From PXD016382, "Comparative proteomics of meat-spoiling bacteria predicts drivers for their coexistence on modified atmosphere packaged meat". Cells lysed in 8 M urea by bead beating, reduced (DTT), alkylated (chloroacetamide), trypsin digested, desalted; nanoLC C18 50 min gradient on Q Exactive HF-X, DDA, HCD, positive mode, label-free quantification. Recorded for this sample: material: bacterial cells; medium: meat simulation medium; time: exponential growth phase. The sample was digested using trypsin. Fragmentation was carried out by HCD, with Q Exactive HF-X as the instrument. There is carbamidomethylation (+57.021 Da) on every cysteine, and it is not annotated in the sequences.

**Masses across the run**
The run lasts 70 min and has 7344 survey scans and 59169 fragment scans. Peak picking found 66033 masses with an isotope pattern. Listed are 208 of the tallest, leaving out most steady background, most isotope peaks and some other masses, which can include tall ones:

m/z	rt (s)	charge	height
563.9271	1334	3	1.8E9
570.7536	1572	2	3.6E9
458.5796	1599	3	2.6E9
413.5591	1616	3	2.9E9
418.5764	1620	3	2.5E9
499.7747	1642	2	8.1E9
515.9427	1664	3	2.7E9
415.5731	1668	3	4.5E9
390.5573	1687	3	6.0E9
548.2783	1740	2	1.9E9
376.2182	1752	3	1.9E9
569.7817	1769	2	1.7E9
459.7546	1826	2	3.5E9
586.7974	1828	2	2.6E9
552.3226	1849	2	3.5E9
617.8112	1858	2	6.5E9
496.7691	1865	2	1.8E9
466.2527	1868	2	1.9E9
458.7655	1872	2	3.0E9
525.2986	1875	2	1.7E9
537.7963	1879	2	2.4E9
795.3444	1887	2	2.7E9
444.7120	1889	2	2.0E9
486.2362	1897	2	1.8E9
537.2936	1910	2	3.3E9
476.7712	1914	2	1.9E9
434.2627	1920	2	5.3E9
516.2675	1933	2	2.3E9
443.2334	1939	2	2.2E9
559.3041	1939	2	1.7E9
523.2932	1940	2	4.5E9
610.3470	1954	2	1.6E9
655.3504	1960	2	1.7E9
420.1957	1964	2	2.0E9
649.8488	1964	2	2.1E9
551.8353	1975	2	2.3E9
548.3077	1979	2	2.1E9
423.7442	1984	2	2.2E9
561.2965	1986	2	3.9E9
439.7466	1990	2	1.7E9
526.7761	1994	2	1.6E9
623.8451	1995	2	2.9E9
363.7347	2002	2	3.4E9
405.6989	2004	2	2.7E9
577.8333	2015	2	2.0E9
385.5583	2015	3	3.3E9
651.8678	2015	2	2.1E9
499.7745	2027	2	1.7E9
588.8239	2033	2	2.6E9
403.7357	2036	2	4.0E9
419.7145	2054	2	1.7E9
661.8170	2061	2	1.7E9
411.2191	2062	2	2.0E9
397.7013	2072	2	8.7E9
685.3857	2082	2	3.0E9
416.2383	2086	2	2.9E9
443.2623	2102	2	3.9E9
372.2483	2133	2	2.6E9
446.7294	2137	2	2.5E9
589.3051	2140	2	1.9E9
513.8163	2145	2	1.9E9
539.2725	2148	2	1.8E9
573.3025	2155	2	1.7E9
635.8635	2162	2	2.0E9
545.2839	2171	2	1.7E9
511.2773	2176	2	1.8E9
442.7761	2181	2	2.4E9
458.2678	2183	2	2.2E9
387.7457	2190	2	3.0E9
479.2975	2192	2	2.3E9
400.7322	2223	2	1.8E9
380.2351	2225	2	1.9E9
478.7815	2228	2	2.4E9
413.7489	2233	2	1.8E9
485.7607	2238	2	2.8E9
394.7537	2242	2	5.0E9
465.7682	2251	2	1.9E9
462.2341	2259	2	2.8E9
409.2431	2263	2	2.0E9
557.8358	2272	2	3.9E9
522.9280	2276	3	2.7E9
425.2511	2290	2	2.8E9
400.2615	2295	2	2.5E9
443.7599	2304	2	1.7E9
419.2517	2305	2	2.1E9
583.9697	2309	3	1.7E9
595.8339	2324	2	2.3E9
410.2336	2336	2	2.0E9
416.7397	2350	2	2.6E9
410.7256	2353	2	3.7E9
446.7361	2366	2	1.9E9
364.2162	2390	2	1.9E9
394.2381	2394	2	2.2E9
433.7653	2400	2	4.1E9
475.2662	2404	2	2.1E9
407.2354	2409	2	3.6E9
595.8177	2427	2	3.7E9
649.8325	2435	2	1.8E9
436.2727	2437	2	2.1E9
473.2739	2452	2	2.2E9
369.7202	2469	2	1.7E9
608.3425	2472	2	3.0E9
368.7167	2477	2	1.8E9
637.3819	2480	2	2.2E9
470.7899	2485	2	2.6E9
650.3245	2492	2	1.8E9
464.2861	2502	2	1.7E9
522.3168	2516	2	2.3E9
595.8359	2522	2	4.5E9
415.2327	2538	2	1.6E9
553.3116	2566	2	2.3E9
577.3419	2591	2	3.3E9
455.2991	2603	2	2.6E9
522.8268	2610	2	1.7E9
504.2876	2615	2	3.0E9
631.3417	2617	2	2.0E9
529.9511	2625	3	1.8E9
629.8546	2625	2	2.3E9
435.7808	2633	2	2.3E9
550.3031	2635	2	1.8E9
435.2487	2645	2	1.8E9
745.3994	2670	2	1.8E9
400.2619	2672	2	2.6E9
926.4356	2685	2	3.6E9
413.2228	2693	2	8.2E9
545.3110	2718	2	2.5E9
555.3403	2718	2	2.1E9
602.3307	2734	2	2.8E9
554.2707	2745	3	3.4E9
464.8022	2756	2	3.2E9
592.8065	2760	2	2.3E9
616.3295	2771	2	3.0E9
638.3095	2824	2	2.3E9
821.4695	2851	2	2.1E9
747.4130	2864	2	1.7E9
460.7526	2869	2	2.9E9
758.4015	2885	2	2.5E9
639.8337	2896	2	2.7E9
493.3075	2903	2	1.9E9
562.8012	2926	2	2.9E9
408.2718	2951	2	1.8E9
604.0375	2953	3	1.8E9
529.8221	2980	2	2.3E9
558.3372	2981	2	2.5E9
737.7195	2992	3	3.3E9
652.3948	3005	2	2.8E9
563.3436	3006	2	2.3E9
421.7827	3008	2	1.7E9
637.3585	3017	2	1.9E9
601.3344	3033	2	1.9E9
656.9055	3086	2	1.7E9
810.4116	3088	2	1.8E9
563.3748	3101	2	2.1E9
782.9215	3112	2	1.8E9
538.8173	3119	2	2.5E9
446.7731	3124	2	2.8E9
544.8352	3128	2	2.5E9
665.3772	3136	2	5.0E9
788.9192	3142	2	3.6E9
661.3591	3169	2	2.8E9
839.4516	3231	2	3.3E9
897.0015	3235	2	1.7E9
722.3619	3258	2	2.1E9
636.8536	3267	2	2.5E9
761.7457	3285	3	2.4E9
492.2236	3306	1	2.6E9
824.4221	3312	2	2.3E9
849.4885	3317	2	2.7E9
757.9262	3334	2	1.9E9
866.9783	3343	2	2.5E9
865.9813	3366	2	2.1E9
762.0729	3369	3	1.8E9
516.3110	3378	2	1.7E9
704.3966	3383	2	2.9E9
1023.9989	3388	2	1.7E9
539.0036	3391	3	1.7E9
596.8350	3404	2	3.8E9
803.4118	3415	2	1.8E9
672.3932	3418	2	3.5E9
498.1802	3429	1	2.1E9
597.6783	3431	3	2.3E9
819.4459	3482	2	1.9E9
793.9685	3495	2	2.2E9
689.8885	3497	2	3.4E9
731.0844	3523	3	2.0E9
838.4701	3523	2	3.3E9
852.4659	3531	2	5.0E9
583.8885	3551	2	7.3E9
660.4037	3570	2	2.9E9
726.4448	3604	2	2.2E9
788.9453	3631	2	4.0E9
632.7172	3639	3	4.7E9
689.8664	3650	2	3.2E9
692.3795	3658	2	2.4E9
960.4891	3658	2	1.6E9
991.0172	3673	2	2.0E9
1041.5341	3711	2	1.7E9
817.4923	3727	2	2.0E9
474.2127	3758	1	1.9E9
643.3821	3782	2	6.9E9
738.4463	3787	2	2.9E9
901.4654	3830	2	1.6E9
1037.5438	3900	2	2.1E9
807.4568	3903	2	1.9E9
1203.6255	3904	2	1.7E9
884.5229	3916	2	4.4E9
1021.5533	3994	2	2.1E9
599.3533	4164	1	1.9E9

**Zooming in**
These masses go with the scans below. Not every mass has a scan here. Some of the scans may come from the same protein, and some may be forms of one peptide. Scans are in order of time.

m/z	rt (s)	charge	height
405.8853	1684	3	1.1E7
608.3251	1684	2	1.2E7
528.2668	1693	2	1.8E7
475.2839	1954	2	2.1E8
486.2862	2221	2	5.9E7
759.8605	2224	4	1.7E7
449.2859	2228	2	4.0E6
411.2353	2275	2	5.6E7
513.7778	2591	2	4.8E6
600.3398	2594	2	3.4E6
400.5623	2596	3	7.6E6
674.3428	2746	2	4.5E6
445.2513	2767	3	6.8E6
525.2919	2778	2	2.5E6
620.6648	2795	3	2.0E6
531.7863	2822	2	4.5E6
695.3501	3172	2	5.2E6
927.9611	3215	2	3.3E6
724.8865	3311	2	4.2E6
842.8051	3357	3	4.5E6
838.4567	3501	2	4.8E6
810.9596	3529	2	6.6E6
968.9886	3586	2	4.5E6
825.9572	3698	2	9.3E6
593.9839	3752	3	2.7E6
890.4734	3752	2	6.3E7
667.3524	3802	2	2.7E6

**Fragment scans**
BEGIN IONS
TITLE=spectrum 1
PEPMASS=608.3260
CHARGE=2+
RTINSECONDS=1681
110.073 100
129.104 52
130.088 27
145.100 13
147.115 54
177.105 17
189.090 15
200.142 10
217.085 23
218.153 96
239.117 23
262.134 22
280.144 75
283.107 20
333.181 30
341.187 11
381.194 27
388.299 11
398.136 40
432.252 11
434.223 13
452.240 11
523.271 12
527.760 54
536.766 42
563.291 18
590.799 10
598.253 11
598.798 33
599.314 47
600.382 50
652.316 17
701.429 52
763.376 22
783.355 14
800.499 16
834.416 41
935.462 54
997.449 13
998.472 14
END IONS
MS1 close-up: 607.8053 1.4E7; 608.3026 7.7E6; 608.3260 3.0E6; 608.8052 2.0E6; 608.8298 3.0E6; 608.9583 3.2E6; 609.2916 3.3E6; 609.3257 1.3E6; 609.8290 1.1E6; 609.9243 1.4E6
Possible peptides:
* EGNDVTPDKLK, confident
Interpreted peaks:
- y1, 147.115
- y3, 388.299
- y5, 600.382
- y6, 701.429
- y7, 800.499
- y1-H2O, 129.104
- y1-NH3, 130.088
- b3-H2O, 283.107
- b4-H2O, 398.136
- b6-H2O, 598.253
- precursor-H2O^2+, 599.314
- int. PDK, 341.187
Further peaks fit a co-eluting peptide: AAHTAAEMVDAK (2+, m/z 607.80): y2 218.153, b3 280.144, y3 333.181, b4 381.194, y4 432.252, b6 523.271, y5 563.291, b7 652.316, y7 763.376, b8 783.355, y8 834.416, y9 935.462, b10 997.449

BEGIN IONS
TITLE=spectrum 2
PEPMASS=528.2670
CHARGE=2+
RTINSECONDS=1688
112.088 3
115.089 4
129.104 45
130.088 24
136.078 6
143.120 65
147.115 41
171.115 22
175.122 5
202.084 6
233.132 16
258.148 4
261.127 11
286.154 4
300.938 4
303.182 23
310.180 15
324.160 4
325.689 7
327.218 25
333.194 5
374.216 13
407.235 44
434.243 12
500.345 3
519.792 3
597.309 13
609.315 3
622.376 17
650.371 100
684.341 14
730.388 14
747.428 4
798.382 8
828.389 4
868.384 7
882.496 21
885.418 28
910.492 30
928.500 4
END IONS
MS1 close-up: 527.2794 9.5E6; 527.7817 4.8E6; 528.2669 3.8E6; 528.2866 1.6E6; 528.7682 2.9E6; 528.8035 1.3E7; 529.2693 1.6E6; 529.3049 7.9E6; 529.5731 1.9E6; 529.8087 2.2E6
Possible peptides:
* GISNSYTGTR, confident
Interpreted peaks:
- y1, 175.122
- y3, 333.194
- y4, 434.243
- y5, 597.309
- y6, 684.341
- y7, 798.382
- y8, 885.418
- b2, 171.115
- b3, 258.148
- y8-NH3, 868.384
- a2, 143.120
- imm(R-NH3), 112.088
- imm(Y), 136.078
Further peaks fit a co-eluting peptide: AVRPPEPYK (2+, m/z 528.80): y1 147.115, y2 310.180, b3 327.218, y3 407.235, b6 650.371, y6 730.388, b7 747.428, b8 910.492

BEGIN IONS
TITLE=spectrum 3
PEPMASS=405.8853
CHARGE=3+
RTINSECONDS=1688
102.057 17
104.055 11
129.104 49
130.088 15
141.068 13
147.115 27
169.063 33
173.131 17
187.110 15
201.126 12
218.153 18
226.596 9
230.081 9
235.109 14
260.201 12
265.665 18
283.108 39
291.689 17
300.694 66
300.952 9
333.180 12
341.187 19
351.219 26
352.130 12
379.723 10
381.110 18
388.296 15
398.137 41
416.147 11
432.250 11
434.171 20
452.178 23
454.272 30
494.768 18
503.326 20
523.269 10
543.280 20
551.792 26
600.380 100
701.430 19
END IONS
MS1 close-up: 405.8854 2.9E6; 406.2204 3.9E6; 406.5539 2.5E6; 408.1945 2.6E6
Same neutral mass as scan 1, in a different charge state and at about the same time. The peaks in common include that scan's y1, y3, y5 and y6.
Possible peptides:
* EGNDVTPDKLK, confident
Interpreted peaks:
- y1, 147.115
- y2, 260.201
- y3, 388.296
- y4, 503.326
- y5, 600.380
- y5^2+, 300.694
- y6, 701.430
- y6^2+, 351.219
- b4, 416.147
- y1-H2O, 129.104
- y1-NH3, 130.088
- y5-H2O^2+, 291.689
- b2-H2O, 169.063
- b3-H2O, 283.108
- b4-H2O, 398.137
- a1, 102.057
- int. VT-CO, 173.131
- int. VT, 201.126
- int. ND, 230.081
- int. PDK, 341.187
- int. PDKL, 454.272

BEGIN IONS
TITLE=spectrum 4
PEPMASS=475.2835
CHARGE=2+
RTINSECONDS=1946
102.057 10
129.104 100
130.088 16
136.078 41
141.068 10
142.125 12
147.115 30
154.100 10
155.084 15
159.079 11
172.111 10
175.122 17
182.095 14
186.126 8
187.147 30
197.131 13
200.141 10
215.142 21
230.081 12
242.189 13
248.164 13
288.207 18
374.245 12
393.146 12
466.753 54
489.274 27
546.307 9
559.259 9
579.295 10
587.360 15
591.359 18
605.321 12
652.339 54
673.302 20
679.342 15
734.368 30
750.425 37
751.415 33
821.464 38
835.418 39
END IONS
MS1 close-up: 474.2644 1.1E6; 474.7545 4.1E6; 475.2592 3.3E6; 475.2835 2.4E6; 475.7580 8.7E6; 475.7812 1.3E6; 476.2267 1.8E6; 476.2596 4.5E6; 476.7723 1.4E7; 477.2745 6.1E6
Possible peptides:
* KAYLGEIR, confident
Interpreted peaks:
- y1, 175.122
- y2, 288.207
- y5, 587.360
- y6, 750.425
- y7, 821.464
- b2, 200.141
- imm(E), 102.057
- imm(Y), 136.078

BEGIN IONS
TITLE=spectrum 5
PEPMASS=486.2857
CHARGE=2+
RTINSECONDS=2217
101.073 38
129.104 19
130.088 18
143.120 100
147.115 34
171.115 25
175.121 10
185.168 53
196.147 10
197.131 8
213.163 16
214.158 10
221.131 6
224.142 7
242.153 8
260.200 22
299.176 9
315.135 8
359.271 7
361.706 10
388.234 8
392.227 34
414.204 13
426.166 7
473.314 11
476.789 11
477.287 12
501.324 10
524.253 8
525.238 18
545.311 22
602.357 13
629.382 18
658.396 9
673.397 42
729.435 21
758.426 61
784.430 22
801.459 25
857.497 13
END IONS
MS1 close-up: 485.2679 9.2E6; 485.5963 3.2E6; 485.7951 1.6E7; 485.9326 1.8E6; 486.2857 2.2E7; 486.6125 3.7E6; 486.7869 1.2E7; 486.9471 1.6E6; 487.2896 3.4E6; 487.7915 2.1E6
Possible peptides:
* GLQAENVIK, confident
Interpreted peaks:
- y1, 147.115
- y2, 260.200
- y3, 359.271
- y4, 473.314
- y5, 602.357
- y6, 673.397
- y7, 801.459
- b2, 171.115
- b3, 299.176
- y1-H2O, 129.104
- y1-NH3, 130.088
- y7-NH3, 784.430
- y7-H2O^2+, 392.227
- a2, 143.120
- int. LQ-CO, 214.158
- int. LQ, 242.153
- int. AEN, 315.135
- int. AENV, 414.204
- imm(Q), 101.073
Further peaks fit a co-eluting peptide: IVEQLNVR (2+, m/z 485.79): y1 175.121, b2 213.163, y3 388.234, y4 501.324, y5 629.382, y6 758.426, y7 857.497

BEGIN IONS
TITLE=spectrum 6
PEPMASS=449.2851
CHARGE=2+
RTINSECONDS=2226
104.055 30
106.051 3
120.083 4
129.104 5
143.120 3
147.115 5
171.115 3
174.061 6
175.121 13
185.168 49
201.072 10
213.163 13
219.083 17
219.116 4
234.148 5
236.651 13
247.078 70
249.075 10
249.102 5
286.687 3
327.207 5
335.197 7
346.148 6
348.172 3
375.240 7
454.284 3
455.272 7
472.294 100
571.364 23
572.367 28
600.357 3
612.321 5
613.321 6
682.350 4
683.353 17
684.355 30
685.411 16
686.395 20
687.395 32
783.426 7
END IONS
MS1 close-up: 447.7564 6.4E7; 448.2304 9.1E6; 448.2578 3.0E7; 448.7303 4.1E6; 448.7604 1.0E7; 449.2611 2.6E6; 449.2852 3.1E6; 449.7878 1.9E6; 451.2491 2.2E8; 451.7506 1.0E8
Possible peptides:
* VINVPVTR, confident
Interpreted peaks:
- y1, 175.121
- y3, 375.240
- y4, 472.294
- y4^2+, 236.651
- y5, 571.364
- y6, 685.411
- b2, 213.163
- b3, 327.207
- y4-H2O, 454.284
- y4-NH3, 455.272
- a2, 185.168

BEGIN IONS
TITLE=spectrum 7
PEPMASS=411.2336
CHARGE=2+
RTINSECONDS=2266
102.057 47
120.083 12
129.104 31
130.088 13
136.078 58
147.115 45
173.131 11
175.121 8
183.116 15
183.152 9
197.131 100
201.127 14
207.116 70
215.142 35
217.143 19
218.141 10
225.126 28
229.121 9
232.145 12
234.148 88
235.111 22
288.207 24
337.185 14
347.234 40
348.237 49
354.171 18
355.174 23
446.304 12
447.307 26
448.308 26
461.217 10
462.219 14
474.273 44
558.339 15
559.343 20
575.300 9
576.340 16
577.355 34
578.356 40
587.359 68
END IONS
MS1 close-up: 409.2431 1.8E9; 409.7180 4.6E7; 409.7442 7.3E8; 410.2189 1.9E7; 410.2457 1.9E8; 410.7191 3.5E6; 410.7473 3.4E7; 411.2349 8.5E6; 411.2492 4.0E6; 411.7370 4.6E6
Compared with scan 4, this peptide measures about 128.10 Da lighter. The peaks in common include that scan's y1, y2 and y5.
Possible peptides:
* AYLGEIR, likely
Interpreted peaks:
- y1, 175.121
- y2, 288.207
- y4, 474.273
- y5, 587.359
- b2, 235.111
- a2, 207.116
- imm(E), 102.057
- imm(Y), 136.078

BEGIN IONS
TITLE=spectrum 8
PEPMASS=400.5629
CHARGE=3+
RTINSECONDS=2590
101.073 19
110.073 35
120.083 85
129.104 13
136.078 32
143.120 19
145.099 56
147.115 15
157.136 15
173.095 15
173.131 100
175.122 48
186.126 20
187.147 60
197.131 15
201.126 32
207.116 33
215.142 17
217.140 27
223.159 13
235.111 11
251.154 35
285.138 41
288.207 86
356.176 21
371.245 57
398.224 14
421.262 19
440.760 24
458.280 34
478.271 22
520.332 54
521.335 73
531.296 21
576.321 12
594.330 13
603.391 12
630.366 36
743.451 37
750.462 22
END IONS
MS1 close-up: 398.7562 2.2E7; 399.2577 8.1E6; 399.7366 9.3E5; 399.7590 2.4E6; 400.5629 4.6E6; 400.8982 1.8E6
Possible peptides:
* TAFHIVQDLR, confident
Interpreted peaks:
- y1, 175.122
- y2, 288.207
- y4, 531.296
- y5, 630.366
- y6, 743.451
- y7^2+, 440.760
- b2, 173.095
- a2, 145.099
- int. AFH, 356.176
- int. FHI, 398.224
- imm(Q), 101.073
- imm(H), 110.073
- imm(F), 120.083

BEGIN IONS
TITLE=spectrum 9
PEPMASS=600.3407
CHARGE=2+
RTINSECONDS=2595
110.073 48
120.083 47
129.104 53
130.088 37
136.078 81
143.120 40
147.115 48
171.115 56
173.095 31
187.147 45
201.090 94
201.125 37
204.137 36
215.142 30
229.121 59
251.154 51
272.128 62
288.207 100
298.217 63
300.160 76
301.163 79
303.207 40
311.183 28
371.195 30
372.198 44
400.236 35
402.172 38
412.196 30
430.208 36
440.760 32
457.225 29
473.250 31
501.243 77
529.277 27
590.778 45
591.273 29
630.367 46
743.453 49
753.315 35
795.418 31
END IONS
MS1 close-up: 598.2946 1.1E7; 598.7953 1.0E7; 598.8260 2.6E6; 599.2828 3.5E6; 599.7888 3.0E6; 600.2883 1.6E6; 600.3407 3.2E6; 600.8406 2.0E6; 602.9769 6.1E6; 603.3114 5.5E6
The same neutral mass as scan 8, in a different charge state and at about the same time. Recurring here: scan 8's b2, y2, y5, y6 and y7^2+.
Possible peptides:
* TAFHIVQDLR, confident
Interpreted peaks:
- y2, 288.207
- y5, 630.367
- y6, 743.453
- y7^2+, 440.760
- b2, 173.095
- b4, 457.225
- imm(H), 110.073
- imm(F), 120.083

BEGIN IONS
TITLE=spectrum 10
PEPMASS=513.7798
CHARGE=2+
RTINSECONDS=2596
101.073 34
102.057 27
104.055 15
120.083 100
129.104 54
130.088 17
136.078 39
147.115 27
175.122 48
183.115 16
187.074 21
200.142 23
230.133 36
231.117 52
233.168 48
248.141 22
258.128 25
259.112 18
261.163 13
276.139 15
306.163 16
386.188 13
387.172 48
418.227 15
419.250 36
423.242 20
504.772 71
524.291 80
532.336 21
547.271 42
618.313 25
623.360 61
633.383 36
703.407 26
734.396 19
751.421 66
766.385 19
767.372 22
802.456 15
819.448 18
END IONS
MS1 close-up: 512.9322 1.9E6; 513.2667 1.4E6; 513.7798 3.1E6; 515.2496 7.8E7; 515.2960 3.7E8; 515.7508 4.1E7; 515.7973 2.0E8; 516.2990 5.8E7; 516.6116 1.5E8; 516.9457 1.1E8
Possible peptides:
* QFQVTTFR, confident
Interpreted peaks:
- y1, 175.122
- y3, 423.242
- y4, 524.291
- y5, 623.360
- y6, 751.421
- b2, 276.139
- y6-NH3, 734.396
- b2-H2O, 258.128
- b2-NH3, 259.112
- b3-H2O, 386.188
- b3-NH3, 387.172
- a1, 101.073
- a2, 248.141
- precursor-H2O^2+, 504.772
- imm(F), 120.083
Further peaks fit a co-eluting peptide: RFNEATGETLLMR (3+, m/z 513.27): y2 306.163, b3 418.227, y3 419.250, y4 532.336, b4 547.271, b5 618.313, y5 633.383, y7 819.448

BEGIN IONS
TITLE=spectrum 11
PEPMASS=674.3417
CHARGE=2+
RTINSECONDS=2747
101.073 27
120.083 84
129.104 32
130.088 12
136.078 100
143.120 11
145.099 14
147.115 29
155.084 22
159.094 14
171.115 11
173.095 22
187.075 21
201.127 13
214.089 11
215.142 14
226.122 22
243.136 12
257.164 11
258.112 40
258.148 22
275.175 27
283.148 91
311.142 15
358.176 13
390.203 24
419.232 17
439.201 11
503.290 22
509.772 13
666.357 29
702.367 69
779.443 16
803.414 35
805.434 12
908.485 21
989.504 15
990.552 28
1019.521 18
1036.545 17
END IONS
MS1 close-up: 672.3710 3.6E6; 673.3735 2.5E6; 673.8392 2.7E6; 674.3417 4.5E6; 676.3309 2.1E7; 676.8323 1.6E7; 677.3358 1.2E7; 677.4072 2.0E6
Possible peptides:
* FYQELYLDQK picked at isotope +1, probable
Interpreted peaks:
- y1, 147.115
- y2, 275.175
- y3, 390.203
- y4, 503.290
- y5, 666.357
- y6, 779.443
- y7, 908.485
- y8, 1036.545
- b2, 311.142
- b3, 439.201
- y1-H2O, 129.104
- y1-NH3, 130.088
- y2-H2O, 257.164
- y2-NH3, 258.148
- y8-NH3, 1019.521
- y8-H2O^2+, 509.772
- a2, 283.148
- int. EL-CO, 215.142
- int. EL, 243.136
- int. QE, 258.112
- imm(Q), 101.073
- imm(F), 120.083
- imm(Y), 136.078

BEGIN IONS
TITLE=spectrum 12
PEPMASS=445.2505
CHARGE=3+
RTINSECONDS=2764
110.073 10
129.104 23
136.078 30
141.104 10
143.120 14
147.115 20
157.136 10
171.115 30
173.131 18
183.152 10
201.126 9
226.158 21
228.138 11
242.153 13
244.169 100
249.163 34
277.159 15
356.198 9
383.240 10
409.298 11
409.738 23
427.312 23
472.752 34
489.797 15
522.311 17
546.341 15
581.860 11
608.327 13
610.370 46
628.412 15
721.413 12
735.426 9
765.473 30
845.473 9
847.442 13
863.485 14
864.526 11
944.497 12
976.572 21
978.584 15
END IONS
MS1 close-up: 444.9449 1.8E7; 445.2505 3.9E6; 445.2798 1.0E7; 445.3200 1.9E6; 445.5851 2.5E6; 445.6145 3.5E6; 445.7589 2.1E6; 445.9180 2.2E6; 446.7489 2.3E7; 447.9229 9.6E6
Possible peptides:
* IYLPSLYHAEK, probable
Interpreted peaks:
- y1, 147.115
- y7, 847.442
- y8, 944.497
- y8^2+, 472.752
- b2, 277.159
- y1-H2O, 129.104
- a2, 249.163
- imm(H), 110.073
- imm(Y), 136.078
Further peaks fit a co-eluting peptide: LGAINVHASLLPK (3+, m/z 444.94): b2 171.115, b3 242.153, y2 244.169, y6 628.412, y7 765.473, b9 863.485, b10 976.572, y9 978.584

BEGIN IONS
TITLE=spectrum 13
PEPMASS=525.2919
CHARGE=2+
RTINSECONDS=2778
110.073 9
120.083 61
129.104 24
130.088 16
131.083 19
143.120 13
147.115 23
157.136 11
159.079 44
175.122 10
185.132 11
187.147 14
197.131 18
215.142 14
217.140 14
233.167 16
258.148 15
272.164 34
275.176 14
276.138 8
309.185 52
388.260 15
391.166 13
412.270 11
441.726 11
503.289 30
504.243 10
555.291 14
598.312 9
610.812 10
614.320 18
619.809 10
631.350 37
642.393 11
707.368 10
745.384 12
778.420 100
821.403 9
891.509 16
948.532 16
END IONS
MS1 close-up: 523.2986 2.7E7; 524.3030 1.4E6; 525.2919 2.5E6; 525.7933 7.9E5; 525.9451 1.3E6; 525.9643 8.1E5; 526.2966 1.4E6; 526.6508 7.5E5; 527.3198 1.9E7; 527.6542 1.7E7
Possible peptides:
* TGLFQDLQK, confident
Interpreted peaks:
- y1, 147.115
- y2, 275.176
- y3, 388.260
- y4, 503.289
- y5, 631.350
- y6, 778.420
- y7, 891.509
- y8, 948.532
- b2, 159.079
- b3, 272.164
- y1-H2O, 129.104
- y1-NH3, 130.088
- y2-NH3, 258.148
- y5-NH3, 614.320
- a2, 131.083
- int. FQ, 276.138
- int. FQD, 391.166
- imm(F), 120.083

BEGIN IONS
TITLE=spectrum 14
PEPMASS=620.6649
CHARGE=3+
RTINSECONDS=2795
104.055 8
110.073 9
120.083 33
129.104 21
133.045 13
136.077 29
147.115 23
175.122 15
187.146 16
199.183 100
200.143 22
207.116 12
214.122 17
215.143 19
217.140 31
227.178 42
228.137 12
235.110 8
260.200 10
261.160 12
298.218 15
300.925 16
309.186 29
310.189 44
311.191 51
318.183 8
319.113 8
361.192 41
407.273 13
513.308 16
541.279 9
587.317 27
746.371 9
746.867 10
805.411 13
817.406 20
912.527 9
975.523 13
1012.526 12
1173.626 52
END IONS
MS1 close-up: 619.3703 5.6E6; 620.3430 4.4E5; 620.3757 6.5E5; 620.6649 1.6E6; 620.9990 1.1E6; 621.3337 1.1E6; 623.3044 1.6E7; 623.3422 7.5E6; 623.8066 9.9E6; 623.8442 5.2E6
Possible peptides:
* IIAATGCPTGIAHTFMAK, probable
Interpreted peaks:
- y1, 147.115
- y7, 805.411
- y9, 975.523
- y11, 1173.626
- y11^2+, 587.317
- y14^2+, 746.371
- y16^2+, 817.406
- b2, 227.178
- b3, 298.218
- y1-H2O, 129.104
- y2-H2O, 200.143
- a2, 199.183
- int. TGC, 319.113
- imm(M), 104.055
- imm(H), 110.073
- imm(F), 120.083
- imm(C(cam)), 133.045
- y14^2+ 13C, 746.867

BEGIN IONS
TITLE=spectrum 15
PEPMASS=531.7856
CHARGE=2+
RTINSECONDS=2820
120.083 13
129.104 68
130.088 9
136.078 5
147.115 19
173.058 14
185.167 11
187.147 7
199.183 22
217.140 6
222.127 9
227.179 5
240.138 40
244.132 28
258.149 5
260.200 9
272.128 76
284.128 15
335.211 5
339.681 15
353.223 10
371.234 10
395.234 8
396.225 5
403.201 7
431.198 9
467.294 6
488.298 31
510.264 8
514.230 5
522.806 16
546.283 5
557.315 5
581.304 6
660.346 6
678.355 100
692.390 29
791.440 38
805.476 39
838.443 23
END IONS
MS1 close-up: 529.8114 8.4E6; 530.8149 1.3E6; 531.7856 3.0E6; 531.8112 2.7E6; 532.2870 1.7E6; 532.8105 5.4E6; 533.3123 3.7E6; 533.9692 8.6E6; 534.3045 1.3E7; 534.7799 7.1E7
Possible peptides:
* DGVLPADFTK, confident
Interpreted peaks:
- y1, 147.115
- y3, 395.234
- y4, 510.264
- y5, 581.304
- y6, 678.355
- y6^2+, 339.681
- y7, 791.440
- y7^2+, 396.225
- b2, 173.058
- b3, 272.128
- y1-H2O, 129.104
- y1-NH3, 130.088
- y6-H2O, 660.346
- a3, 244.132
- int. PAD, 284.128
- int. PADF, 431.198
- imm(F), 120.083

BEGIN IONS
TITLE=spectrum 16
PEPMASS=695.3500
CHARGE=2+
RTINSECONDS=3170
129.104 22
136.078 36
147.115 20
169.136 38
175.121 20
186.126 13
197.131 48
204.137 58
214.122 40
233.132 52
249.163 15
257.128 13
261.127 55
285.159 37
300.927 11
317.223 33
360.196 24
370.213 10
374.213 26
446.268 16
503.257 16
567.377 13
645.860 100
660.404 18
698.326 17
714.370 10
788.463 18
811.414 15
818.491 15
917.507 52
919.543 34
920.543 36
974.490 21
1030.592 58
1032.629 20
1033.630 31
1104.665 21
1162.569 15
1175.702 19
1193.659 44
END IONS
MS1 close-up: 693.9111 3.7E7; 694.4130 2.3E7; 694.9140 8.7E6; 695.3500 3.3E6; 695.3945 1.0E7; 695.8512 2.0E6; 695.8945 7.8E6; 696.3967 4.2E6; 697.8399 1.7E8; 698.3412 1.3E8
Possible peptides:
* AGVSTYLSGEMFK, probable
Interpreted peaks:
- y1, 147.115
- y6, 698.326
- y7, 811.414
- imm(Y), 136.078

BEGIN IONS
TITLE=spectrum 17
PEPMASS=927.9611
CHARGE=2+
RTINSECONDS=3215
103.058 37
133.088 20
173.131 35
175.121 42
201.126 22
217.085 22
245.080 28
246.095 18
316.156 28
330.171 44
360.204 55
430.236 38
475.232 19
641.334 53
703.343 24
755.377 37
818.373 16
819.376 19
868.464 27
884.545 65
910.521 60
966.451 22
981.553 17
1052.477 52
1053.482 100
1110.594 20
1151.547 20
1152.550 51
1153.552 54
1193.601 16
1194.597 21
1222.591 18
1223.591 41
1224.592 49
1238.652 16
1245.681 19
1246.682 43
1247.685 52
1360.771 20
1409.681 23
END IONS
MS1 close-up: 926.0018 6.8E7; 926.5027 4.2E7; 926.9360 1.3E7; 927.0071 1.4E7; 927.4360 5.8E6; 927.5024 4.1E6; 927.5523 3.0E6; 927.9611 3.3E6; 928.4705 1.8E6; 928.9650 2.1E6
Possible peptides:
* MNEELQEILNPNPEGK, confident
Interpreted peaks:
- y4, 430.236
- y6, 641.334
- y7, 755.377
- y8, 868.464
- y9, 981.553
- y10, 1110.594
- y11, 1238.652
- b2, 246.095
- y3-NH3, 316.156
Further peaks fit a co-eluting peptide: SLDEGQAVSFDVEDGQR (2+, m/z 926.43): y1 175.121, b2 201.126, y3 360.204, y4 475.232, y6 703.343, y7 818.373, y9 1052.477, y10 1151.547, y11 1222.591

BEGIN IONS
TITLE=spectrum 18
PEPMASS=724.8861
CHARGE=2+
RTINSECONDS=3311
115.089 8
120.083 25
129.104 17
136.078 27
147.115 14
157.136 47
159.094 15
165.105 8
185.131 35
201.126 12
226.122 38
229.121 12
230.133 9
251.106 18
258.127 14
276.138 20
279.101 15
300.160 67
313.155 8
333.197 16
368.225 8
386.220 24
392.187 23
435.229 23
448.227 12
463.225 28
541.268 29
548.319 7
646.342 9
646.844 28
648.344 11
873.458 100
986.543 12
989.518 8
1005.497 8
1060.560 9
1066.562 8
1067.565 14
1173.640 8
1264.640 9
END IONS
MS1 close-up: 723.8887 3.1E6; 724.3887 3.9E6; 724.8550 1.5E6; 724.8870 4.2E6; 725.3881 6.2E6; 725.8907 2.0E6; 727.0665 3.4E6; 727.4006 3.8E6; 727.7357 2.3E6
Possible peptides:
* ALDYLPQSIDWK, confident
Interpreted peaks:
- y1, 147.115
- y2, 333.197
- y3, 448.227
- y5, 648.344
- y7, 873.458
- y8, 986.543
- y10, 1264.640
- b2, 185.131
- b3, 300.160
- b4, 463.225
- y1-H2O, 129.104
- a2, 157.136
- a4, 435.229
- int. SI, 201.126
- int. PQ, 226.122
- int. LD, 229.121
- int. DY-CO, 251.106
- int. DY, 279.101
- int. PQS, 313.155
- int. LDY, 392.187
- int. PQSID, 541.268
- imm(Y), 136.078
- imm(W), 159.094

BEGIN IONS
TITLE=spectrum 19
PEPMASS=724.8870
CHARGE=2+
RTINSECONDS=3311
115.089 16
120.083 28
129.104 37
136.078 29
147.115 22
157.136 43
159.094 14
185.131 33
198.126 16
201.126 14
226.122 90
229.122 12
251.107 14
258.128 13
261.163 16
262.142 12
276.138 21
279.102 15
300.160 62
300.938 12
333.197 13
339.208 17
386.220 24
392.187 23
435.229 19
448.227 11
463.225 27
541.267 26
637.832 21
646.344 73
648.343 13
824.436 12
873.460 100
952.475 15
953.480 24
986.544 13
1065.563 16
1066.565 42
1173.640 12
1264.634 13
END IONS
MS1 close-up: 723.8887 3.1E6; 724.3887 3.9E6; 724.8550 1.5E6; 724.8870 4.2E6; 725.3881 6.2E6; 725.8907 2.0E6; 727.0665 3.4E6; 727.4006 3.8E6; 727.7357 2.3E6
The same precursor as scan 18 and at about the same time. Recurring here: that scan's b4, y1, y2, y3, y5, y7, y8 and y10.
Possible peptides:
* ALDYLPQSIDWK, confident
Interpreted peaks:
- y1, 147.115
- y2, 333.197
- y3, 448.227
- y5, 648.343
- y7, 873.460
- y8, 986.544
- y10, 1264.634
- b2, 185.131
- b3, 300.160
- b4, 463.225
- y1-H2O, 129.104
- a2, 157.136
- a4, 435.229
- int. LPQ, 339.208
- int. LDY, 392.187
- int. PQSID, 541.267
- imm(Y), 136.078
- imm(W), 159.094

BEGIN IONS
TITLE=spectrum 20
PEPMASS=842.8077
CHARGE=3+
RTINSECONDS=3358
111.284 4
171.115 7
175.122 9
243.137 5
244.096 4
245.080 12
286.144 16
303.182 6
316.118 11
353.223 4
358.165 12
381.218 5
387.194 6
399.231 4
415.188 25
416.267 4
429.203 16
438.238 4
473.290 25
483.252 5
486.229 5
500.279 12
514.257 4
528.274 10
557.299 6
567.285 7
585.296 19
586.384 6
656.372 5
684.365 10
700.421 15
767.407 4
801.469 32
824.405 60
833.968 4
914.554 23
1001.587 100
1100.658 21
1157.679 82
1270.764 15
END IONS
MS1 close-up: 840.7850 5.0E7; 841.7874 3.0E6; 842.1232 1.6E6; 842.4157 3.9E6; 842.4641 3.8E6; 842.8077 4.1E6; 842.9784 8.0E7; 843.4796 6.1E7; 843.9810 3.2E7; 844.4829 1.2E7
Possible peptides: not identified

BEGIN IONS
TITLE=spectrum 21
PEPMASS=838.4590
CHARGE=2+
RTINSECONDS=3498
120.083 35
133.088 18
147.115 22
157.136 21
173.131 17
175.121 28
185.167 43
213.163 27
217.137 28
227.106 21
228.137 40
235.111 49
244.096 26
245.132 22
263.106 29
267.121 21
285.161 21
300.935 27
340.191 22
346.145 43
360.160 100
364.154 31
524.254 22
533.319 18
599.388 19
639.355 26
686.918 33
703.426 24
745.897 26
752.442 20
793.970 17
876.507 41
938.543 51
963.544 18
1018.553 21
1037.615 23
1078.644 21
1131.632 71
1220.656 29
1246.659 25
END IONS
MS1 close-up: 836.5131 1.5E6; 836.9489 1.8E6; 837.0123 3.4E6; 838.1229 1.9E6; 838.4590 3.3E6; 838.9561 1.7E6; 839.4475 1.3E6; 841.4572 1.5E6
Possible peptides:
* VINESGEMIGIAAMIK, probable
Interpreted peaks:
- y1, 147.115
- y5, 533.319
- y7, 703.426
- y12, 1220.656
- b2, 213.163
- a2, 185.167

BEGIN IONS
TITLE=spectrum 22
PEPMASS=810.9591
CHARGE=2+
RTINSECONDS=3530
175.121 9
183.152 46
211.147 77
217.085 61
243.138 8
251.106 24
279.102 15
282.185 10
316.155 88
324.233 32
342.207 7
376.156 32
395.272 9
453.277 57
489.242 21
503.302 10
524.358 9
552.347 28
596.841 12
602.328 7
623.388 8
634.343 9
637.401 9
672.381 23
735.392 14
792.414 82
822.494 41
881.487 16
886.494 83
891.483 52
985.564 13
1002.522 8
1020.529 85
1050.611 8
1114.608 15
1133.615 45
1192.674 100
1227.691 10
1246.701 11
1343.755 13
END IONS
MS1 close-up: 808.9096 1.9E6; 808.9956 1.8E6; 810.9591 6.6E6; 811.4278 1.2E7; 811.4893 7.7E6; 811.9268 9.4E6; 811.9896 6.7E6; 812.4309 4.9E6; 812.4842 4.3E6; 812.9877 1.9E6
Possible peptides:
* SEVIPTISLTEIYR, probable
Interpreted peaks:
- y1, 175.121
- y7, 881.487
- y10, 1192.674
- y10^2+, 596.841
- b2, 217.085
- b3, 316.155
- int. EVI, 342.207
Further peaks fit a co-eluting peptide: DYPLIEVGTMTLNR (2+, m/z 811.43): b2 279.102, b3 376.156, b4 489.242, y4 503.302, b5 602.328, y5 634.343, y6 735.392, y7 792.414, y8 891.483, y9 1020.529, y10 1133.615, y11 1246.701, y12 1343.755

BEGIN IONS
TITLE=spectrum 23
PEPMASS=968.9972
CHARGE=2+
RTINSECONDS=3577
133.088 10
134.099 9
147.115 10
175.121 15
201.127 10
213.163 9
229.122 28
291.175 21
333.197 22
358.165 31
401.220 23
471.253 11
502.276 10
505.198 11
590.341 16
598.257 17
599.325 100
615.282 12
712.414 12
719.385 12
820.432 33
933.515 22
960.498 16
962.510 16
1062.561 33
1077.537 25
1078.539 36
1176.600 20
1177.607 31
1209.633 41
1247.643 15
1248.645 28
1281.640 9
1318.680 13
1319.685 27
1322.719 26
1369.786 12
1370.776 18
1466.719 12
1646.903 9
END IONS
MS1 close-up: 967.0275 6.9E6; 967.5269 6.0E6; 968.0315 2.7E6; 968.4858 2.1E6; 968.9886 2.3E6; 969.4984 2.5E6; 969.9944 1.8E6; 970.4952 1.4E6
Possible peptides:
* IDSNGQLFEITEGSIWK, confident
Interpreted peaks:
- y1, 147.115
- y2, 333.197
- y5, 590.341
- y6, 719.385
- y7, 820.432
- y8, 933.515
- y9, 1062.561
- y10, 1209.633
- y11, 1322.719
- b2, 229.122
- b6, 615.282
- b6-NH3, 598.257
- a2, 201.127
Further peaks fit a co-eluting peptide: IDELM[Oxidation]AAVDSYIPTPER (2+, m/z 968.49): y1 175.121, b3 358.165, y3 401.220, b4 471.253, y5 599.325, y6 712.414, y8 962.510, y9 1077.537, y10 1176.600, y11 1247.643, y12 1318.680

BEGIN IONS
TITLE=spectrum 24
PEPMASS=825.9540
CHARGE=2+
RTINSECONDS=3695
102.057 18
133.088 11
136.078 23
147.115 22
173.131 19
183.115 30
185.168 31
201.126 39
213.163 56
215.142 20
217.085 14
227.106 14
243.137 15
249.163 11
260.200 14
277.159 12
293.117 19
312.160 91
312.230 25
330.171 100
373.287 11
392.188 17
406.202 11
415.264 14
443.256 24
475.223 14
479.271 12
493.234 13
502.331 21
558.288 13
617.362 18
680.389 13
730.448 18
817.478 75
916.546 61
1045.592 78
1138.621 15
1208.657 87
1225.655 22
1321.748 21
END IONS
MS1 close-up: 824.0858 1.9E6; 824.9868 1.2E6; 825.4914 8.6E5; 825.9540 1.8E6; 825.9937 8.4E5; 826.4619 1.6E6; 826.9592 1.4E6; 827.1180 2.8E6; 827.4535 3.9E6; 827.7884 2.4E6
Possible peptides:
* LSELYEVSLDELIK, confident
Interpreted peaks:
- y1, 147.115
- y2, 260.200
- y3, 373.287
- y4, 502.331
- y5, 617.362
- y6, 730.448
- y7, 817.478
- y8, 916.546
- y9, 1045.592
- y10, 1208.657
- y11, 1321.748
- b2, 201.126
- b3, 330.171
- b4, 443.256
- b2-H2O, 183.115
- b3-H2O, 312.160
- a2, 173.131
- a4, 415.264
- int. EL-CO, 215.142
- int. SE, 217.085
- int. EL, 243.137
- int. LY-CO, 249.163
- int. LY, 277.159
- int. YE, 293.117
- int. YEV, 392.188
- int. ELY, 406.202
- int. SELY, 493.234
- imm(E), 102.057
- imm(Y), 136.078

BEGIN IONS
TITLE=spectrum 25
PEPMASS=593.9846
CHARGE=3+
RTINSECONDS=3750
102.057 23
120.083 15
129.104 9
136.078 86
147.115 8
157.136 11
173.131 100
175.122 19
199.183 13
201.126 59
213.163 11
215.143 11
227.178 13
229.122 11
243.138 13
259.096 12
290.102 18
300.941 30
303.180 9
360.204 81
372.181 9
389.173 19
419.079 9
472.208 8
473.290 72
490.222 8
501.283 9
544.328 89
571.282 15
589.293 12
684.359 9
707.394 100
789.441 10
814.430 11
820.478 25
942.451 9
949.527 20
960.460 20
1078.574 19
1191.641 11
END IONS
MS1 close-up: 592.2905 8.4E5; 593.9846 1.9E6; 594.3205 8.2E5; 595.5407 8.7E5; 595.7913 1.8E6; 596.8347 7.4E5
Possible peptides:
* TVSSDVIEELYALGQR, confident
Interpreted peaks:
- y1, 175.122
- y2, 303.180
- y3, 360.204
- y4, 473.290
- y5, 544.328
- y6, 707.394
- y7, 820.478
- y8, 949.527
- y9, 1078.574
- y10, 1191.641
- b2, 201.126
- b5, 490.222
- b6, 589.293
- b9, 960.460
- b5-H2O, 472.208
- b6-H2O, 571.282
- b7-H2O, 684.359
- b9-H2O, 942.451
- a2, 173.131
- int. VI, 213.163
- int. IE-CO, 215.143
- int. IE, 243.138
- int. EE, 259.096
- int. SSD, 290.102
- int. IEE, 372.181
- int. VSSD, 389.173
- imm(E), 102.057
- imm(Y), 136.078

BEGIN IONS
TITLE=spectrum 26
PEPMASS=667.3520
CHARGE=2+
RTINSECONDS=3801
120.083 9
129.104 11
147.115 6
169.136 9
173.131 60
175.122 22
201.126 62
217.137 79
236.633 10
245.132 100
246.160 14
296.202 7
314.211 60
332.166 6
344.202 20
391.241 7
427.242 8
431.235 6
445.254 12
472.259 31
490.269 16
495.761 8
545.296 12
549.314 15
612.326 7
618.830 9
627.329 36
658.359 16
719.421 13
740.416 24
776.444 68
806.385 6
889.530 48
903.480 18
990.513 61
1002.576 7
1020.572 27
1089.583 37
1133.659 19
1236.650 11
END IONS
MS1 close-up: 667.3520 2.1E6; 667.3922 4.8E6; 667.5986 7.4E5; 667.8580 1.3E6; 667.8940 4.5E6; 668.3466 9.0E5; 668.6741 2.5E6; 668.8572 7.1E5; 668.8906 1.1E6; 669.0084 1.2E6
Possible peptides:
* PFVSYIHSLDR, probable
Interpreted peaks:
- y1, 175.122
- y4, 490.269
- y5, 627.329
- y6, 740.416
- y7, 903.480
- y8, 990.513
- y8^2+, 495.761
- y9, 1089.583
- y9^2+, 545.296
- y10, 1236.650
- y10^2+, 618.830
- b2, 245.132
- b3, 344.202
- b4, 431.235
- y4-H2O, 472.259
- a2, 217.137
- precursor-H2O^2+, 658.359
- int. SL-CO, 173.131
- int. SL, 201.126
- imm(F), 120.083

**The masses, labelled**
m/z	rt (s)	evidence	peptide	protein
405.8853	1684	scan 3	EGNDVTPDKLK	UPF0291 protein BTBSAS_100005 (A0A1D2LT98)
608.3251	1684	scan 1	EGNDVTPDKLK	UPF0291 protein BTBSAS_100005 (A0A1D2LT98)
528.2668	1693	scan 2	GISNSYTGTR	MEKHLA domain-containing protein (A0A291BXK8)
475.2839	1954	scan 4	KAYLGEIR	UPF0291 protein BTBSAS_100005 (A0A1D2LT98)
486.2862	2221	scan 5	GLQAENVIK	cspD
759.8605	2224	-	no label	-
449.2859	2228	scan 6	VINVPVTR	fruA
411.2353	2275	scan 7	AYLGEIR (uncertain)	UPF0291 protein BTBSAS_100005 (A0A1D2LT98), if the peptide is right
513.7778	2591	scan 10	QFQVTTFR	recD2
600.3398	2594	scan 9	TAFHIVQDLR	exp
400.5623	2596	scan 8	TAFHIVQDLR	exp
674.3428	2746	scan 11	FYQELYLDQK picked at isotope +1	LysR family transcriptional regulator (A0A1D2KJQ2)
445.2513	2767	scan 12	IYLPSLYHAEK	recD2
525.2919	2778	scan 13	TGLFQDLQK	exp
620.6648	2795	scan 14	IIAATGCPTGIAHTFMAK	fruA
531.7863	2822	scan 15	DGVLPADFTK	recD2
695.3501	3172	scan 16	AGVSTYLSGEMFK	recD2
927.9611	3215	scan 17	MNEELQEILNPNPEGK	recD2
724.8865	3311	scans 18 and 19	ALDYLPQSIDWK	LysR family transcriptional regulator (A0A1D2KJQ2)
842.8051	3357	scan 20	no label	-
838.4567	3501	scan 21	VINESGEMIGIAAMIK	MEKHLA domain-containing protein (A0A291BXK8)
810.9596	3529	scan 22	SEVIPTISLTEIYR	recD2
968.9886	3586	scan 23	IDSNGQLFEITEGSIWK	MEKHLA domain-containing protein (A0A291BXK8)
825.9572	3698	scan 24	LSELYEVSLDELIK	Putative HTH-type transcriptional regulator (A0A1D2KEV7)
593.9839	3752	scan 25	TVSSDVIEELYALGQR	Pyridoxal phosphate homeostasis protein (A0A1D2LWJ8)
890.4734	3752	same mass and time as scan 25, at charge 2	TVSSDVIEELYALGQR	Pyridoxal phosphate homeostasis protein (A0A1D2LWJ8)
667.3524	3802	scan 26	PFVSYIHSLDR	Pyridoxal phosphate homeostasis protein (A0A1D2LWJ8)

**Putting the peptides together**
- Scans 1, 3 and 4: 2 peptides of UPF0291 protein BTBSAS_100005 (BTBSAS_100005, A0A1D2LT98). These scans cover residues 33-40 and 56-66 of its 86 residues. Scan 7 may belong here too.
- Scans 2, 21 and 23: 3 peptides of MEKHLA domain-containing protein (CNY62_05715, A0A291BXK8). These scans cover residues 108-150 of its 159 residues.
- Scans 6 and 14: 2 peptides of Putative PTS system fructose-specific EIIABC component (fruA, A0A2X0QKB5). These scans cover residues 3-20 and 77-84 of its 628 residues.
- Scans 8, 9 and 13: 2 peptides of ABC transporter ATP-binding protein (exp, A0A1D2LNV4). These scans cover residues 97-115 of its 593 residues.
- Scans 10, 12, 15, 16, 17 and 22: 6 peptides of ATP-dependent RecD2 DNA helicase (recD2, A0A1D2LFR3). These scans cover residues 82-89, 97-109, 297-307, 504-517, 533-542 and 594-609 of its 792 residues.
- Scans 11, 18 and 19: 2 peptides of LysR family transcriptional regulator (CNY62_05625, A0A1D2KJQ2). These scans cover residues 186-195 and 227-238 of its 276 residues.
- Scans 25 and 26: 2 peptides of Pyridoxal phosphate homeostasis protein (BTBSAS_30107, A0A1D2LWJ8). These scans cover residues 33-48 and 90-100 of its 224 residues.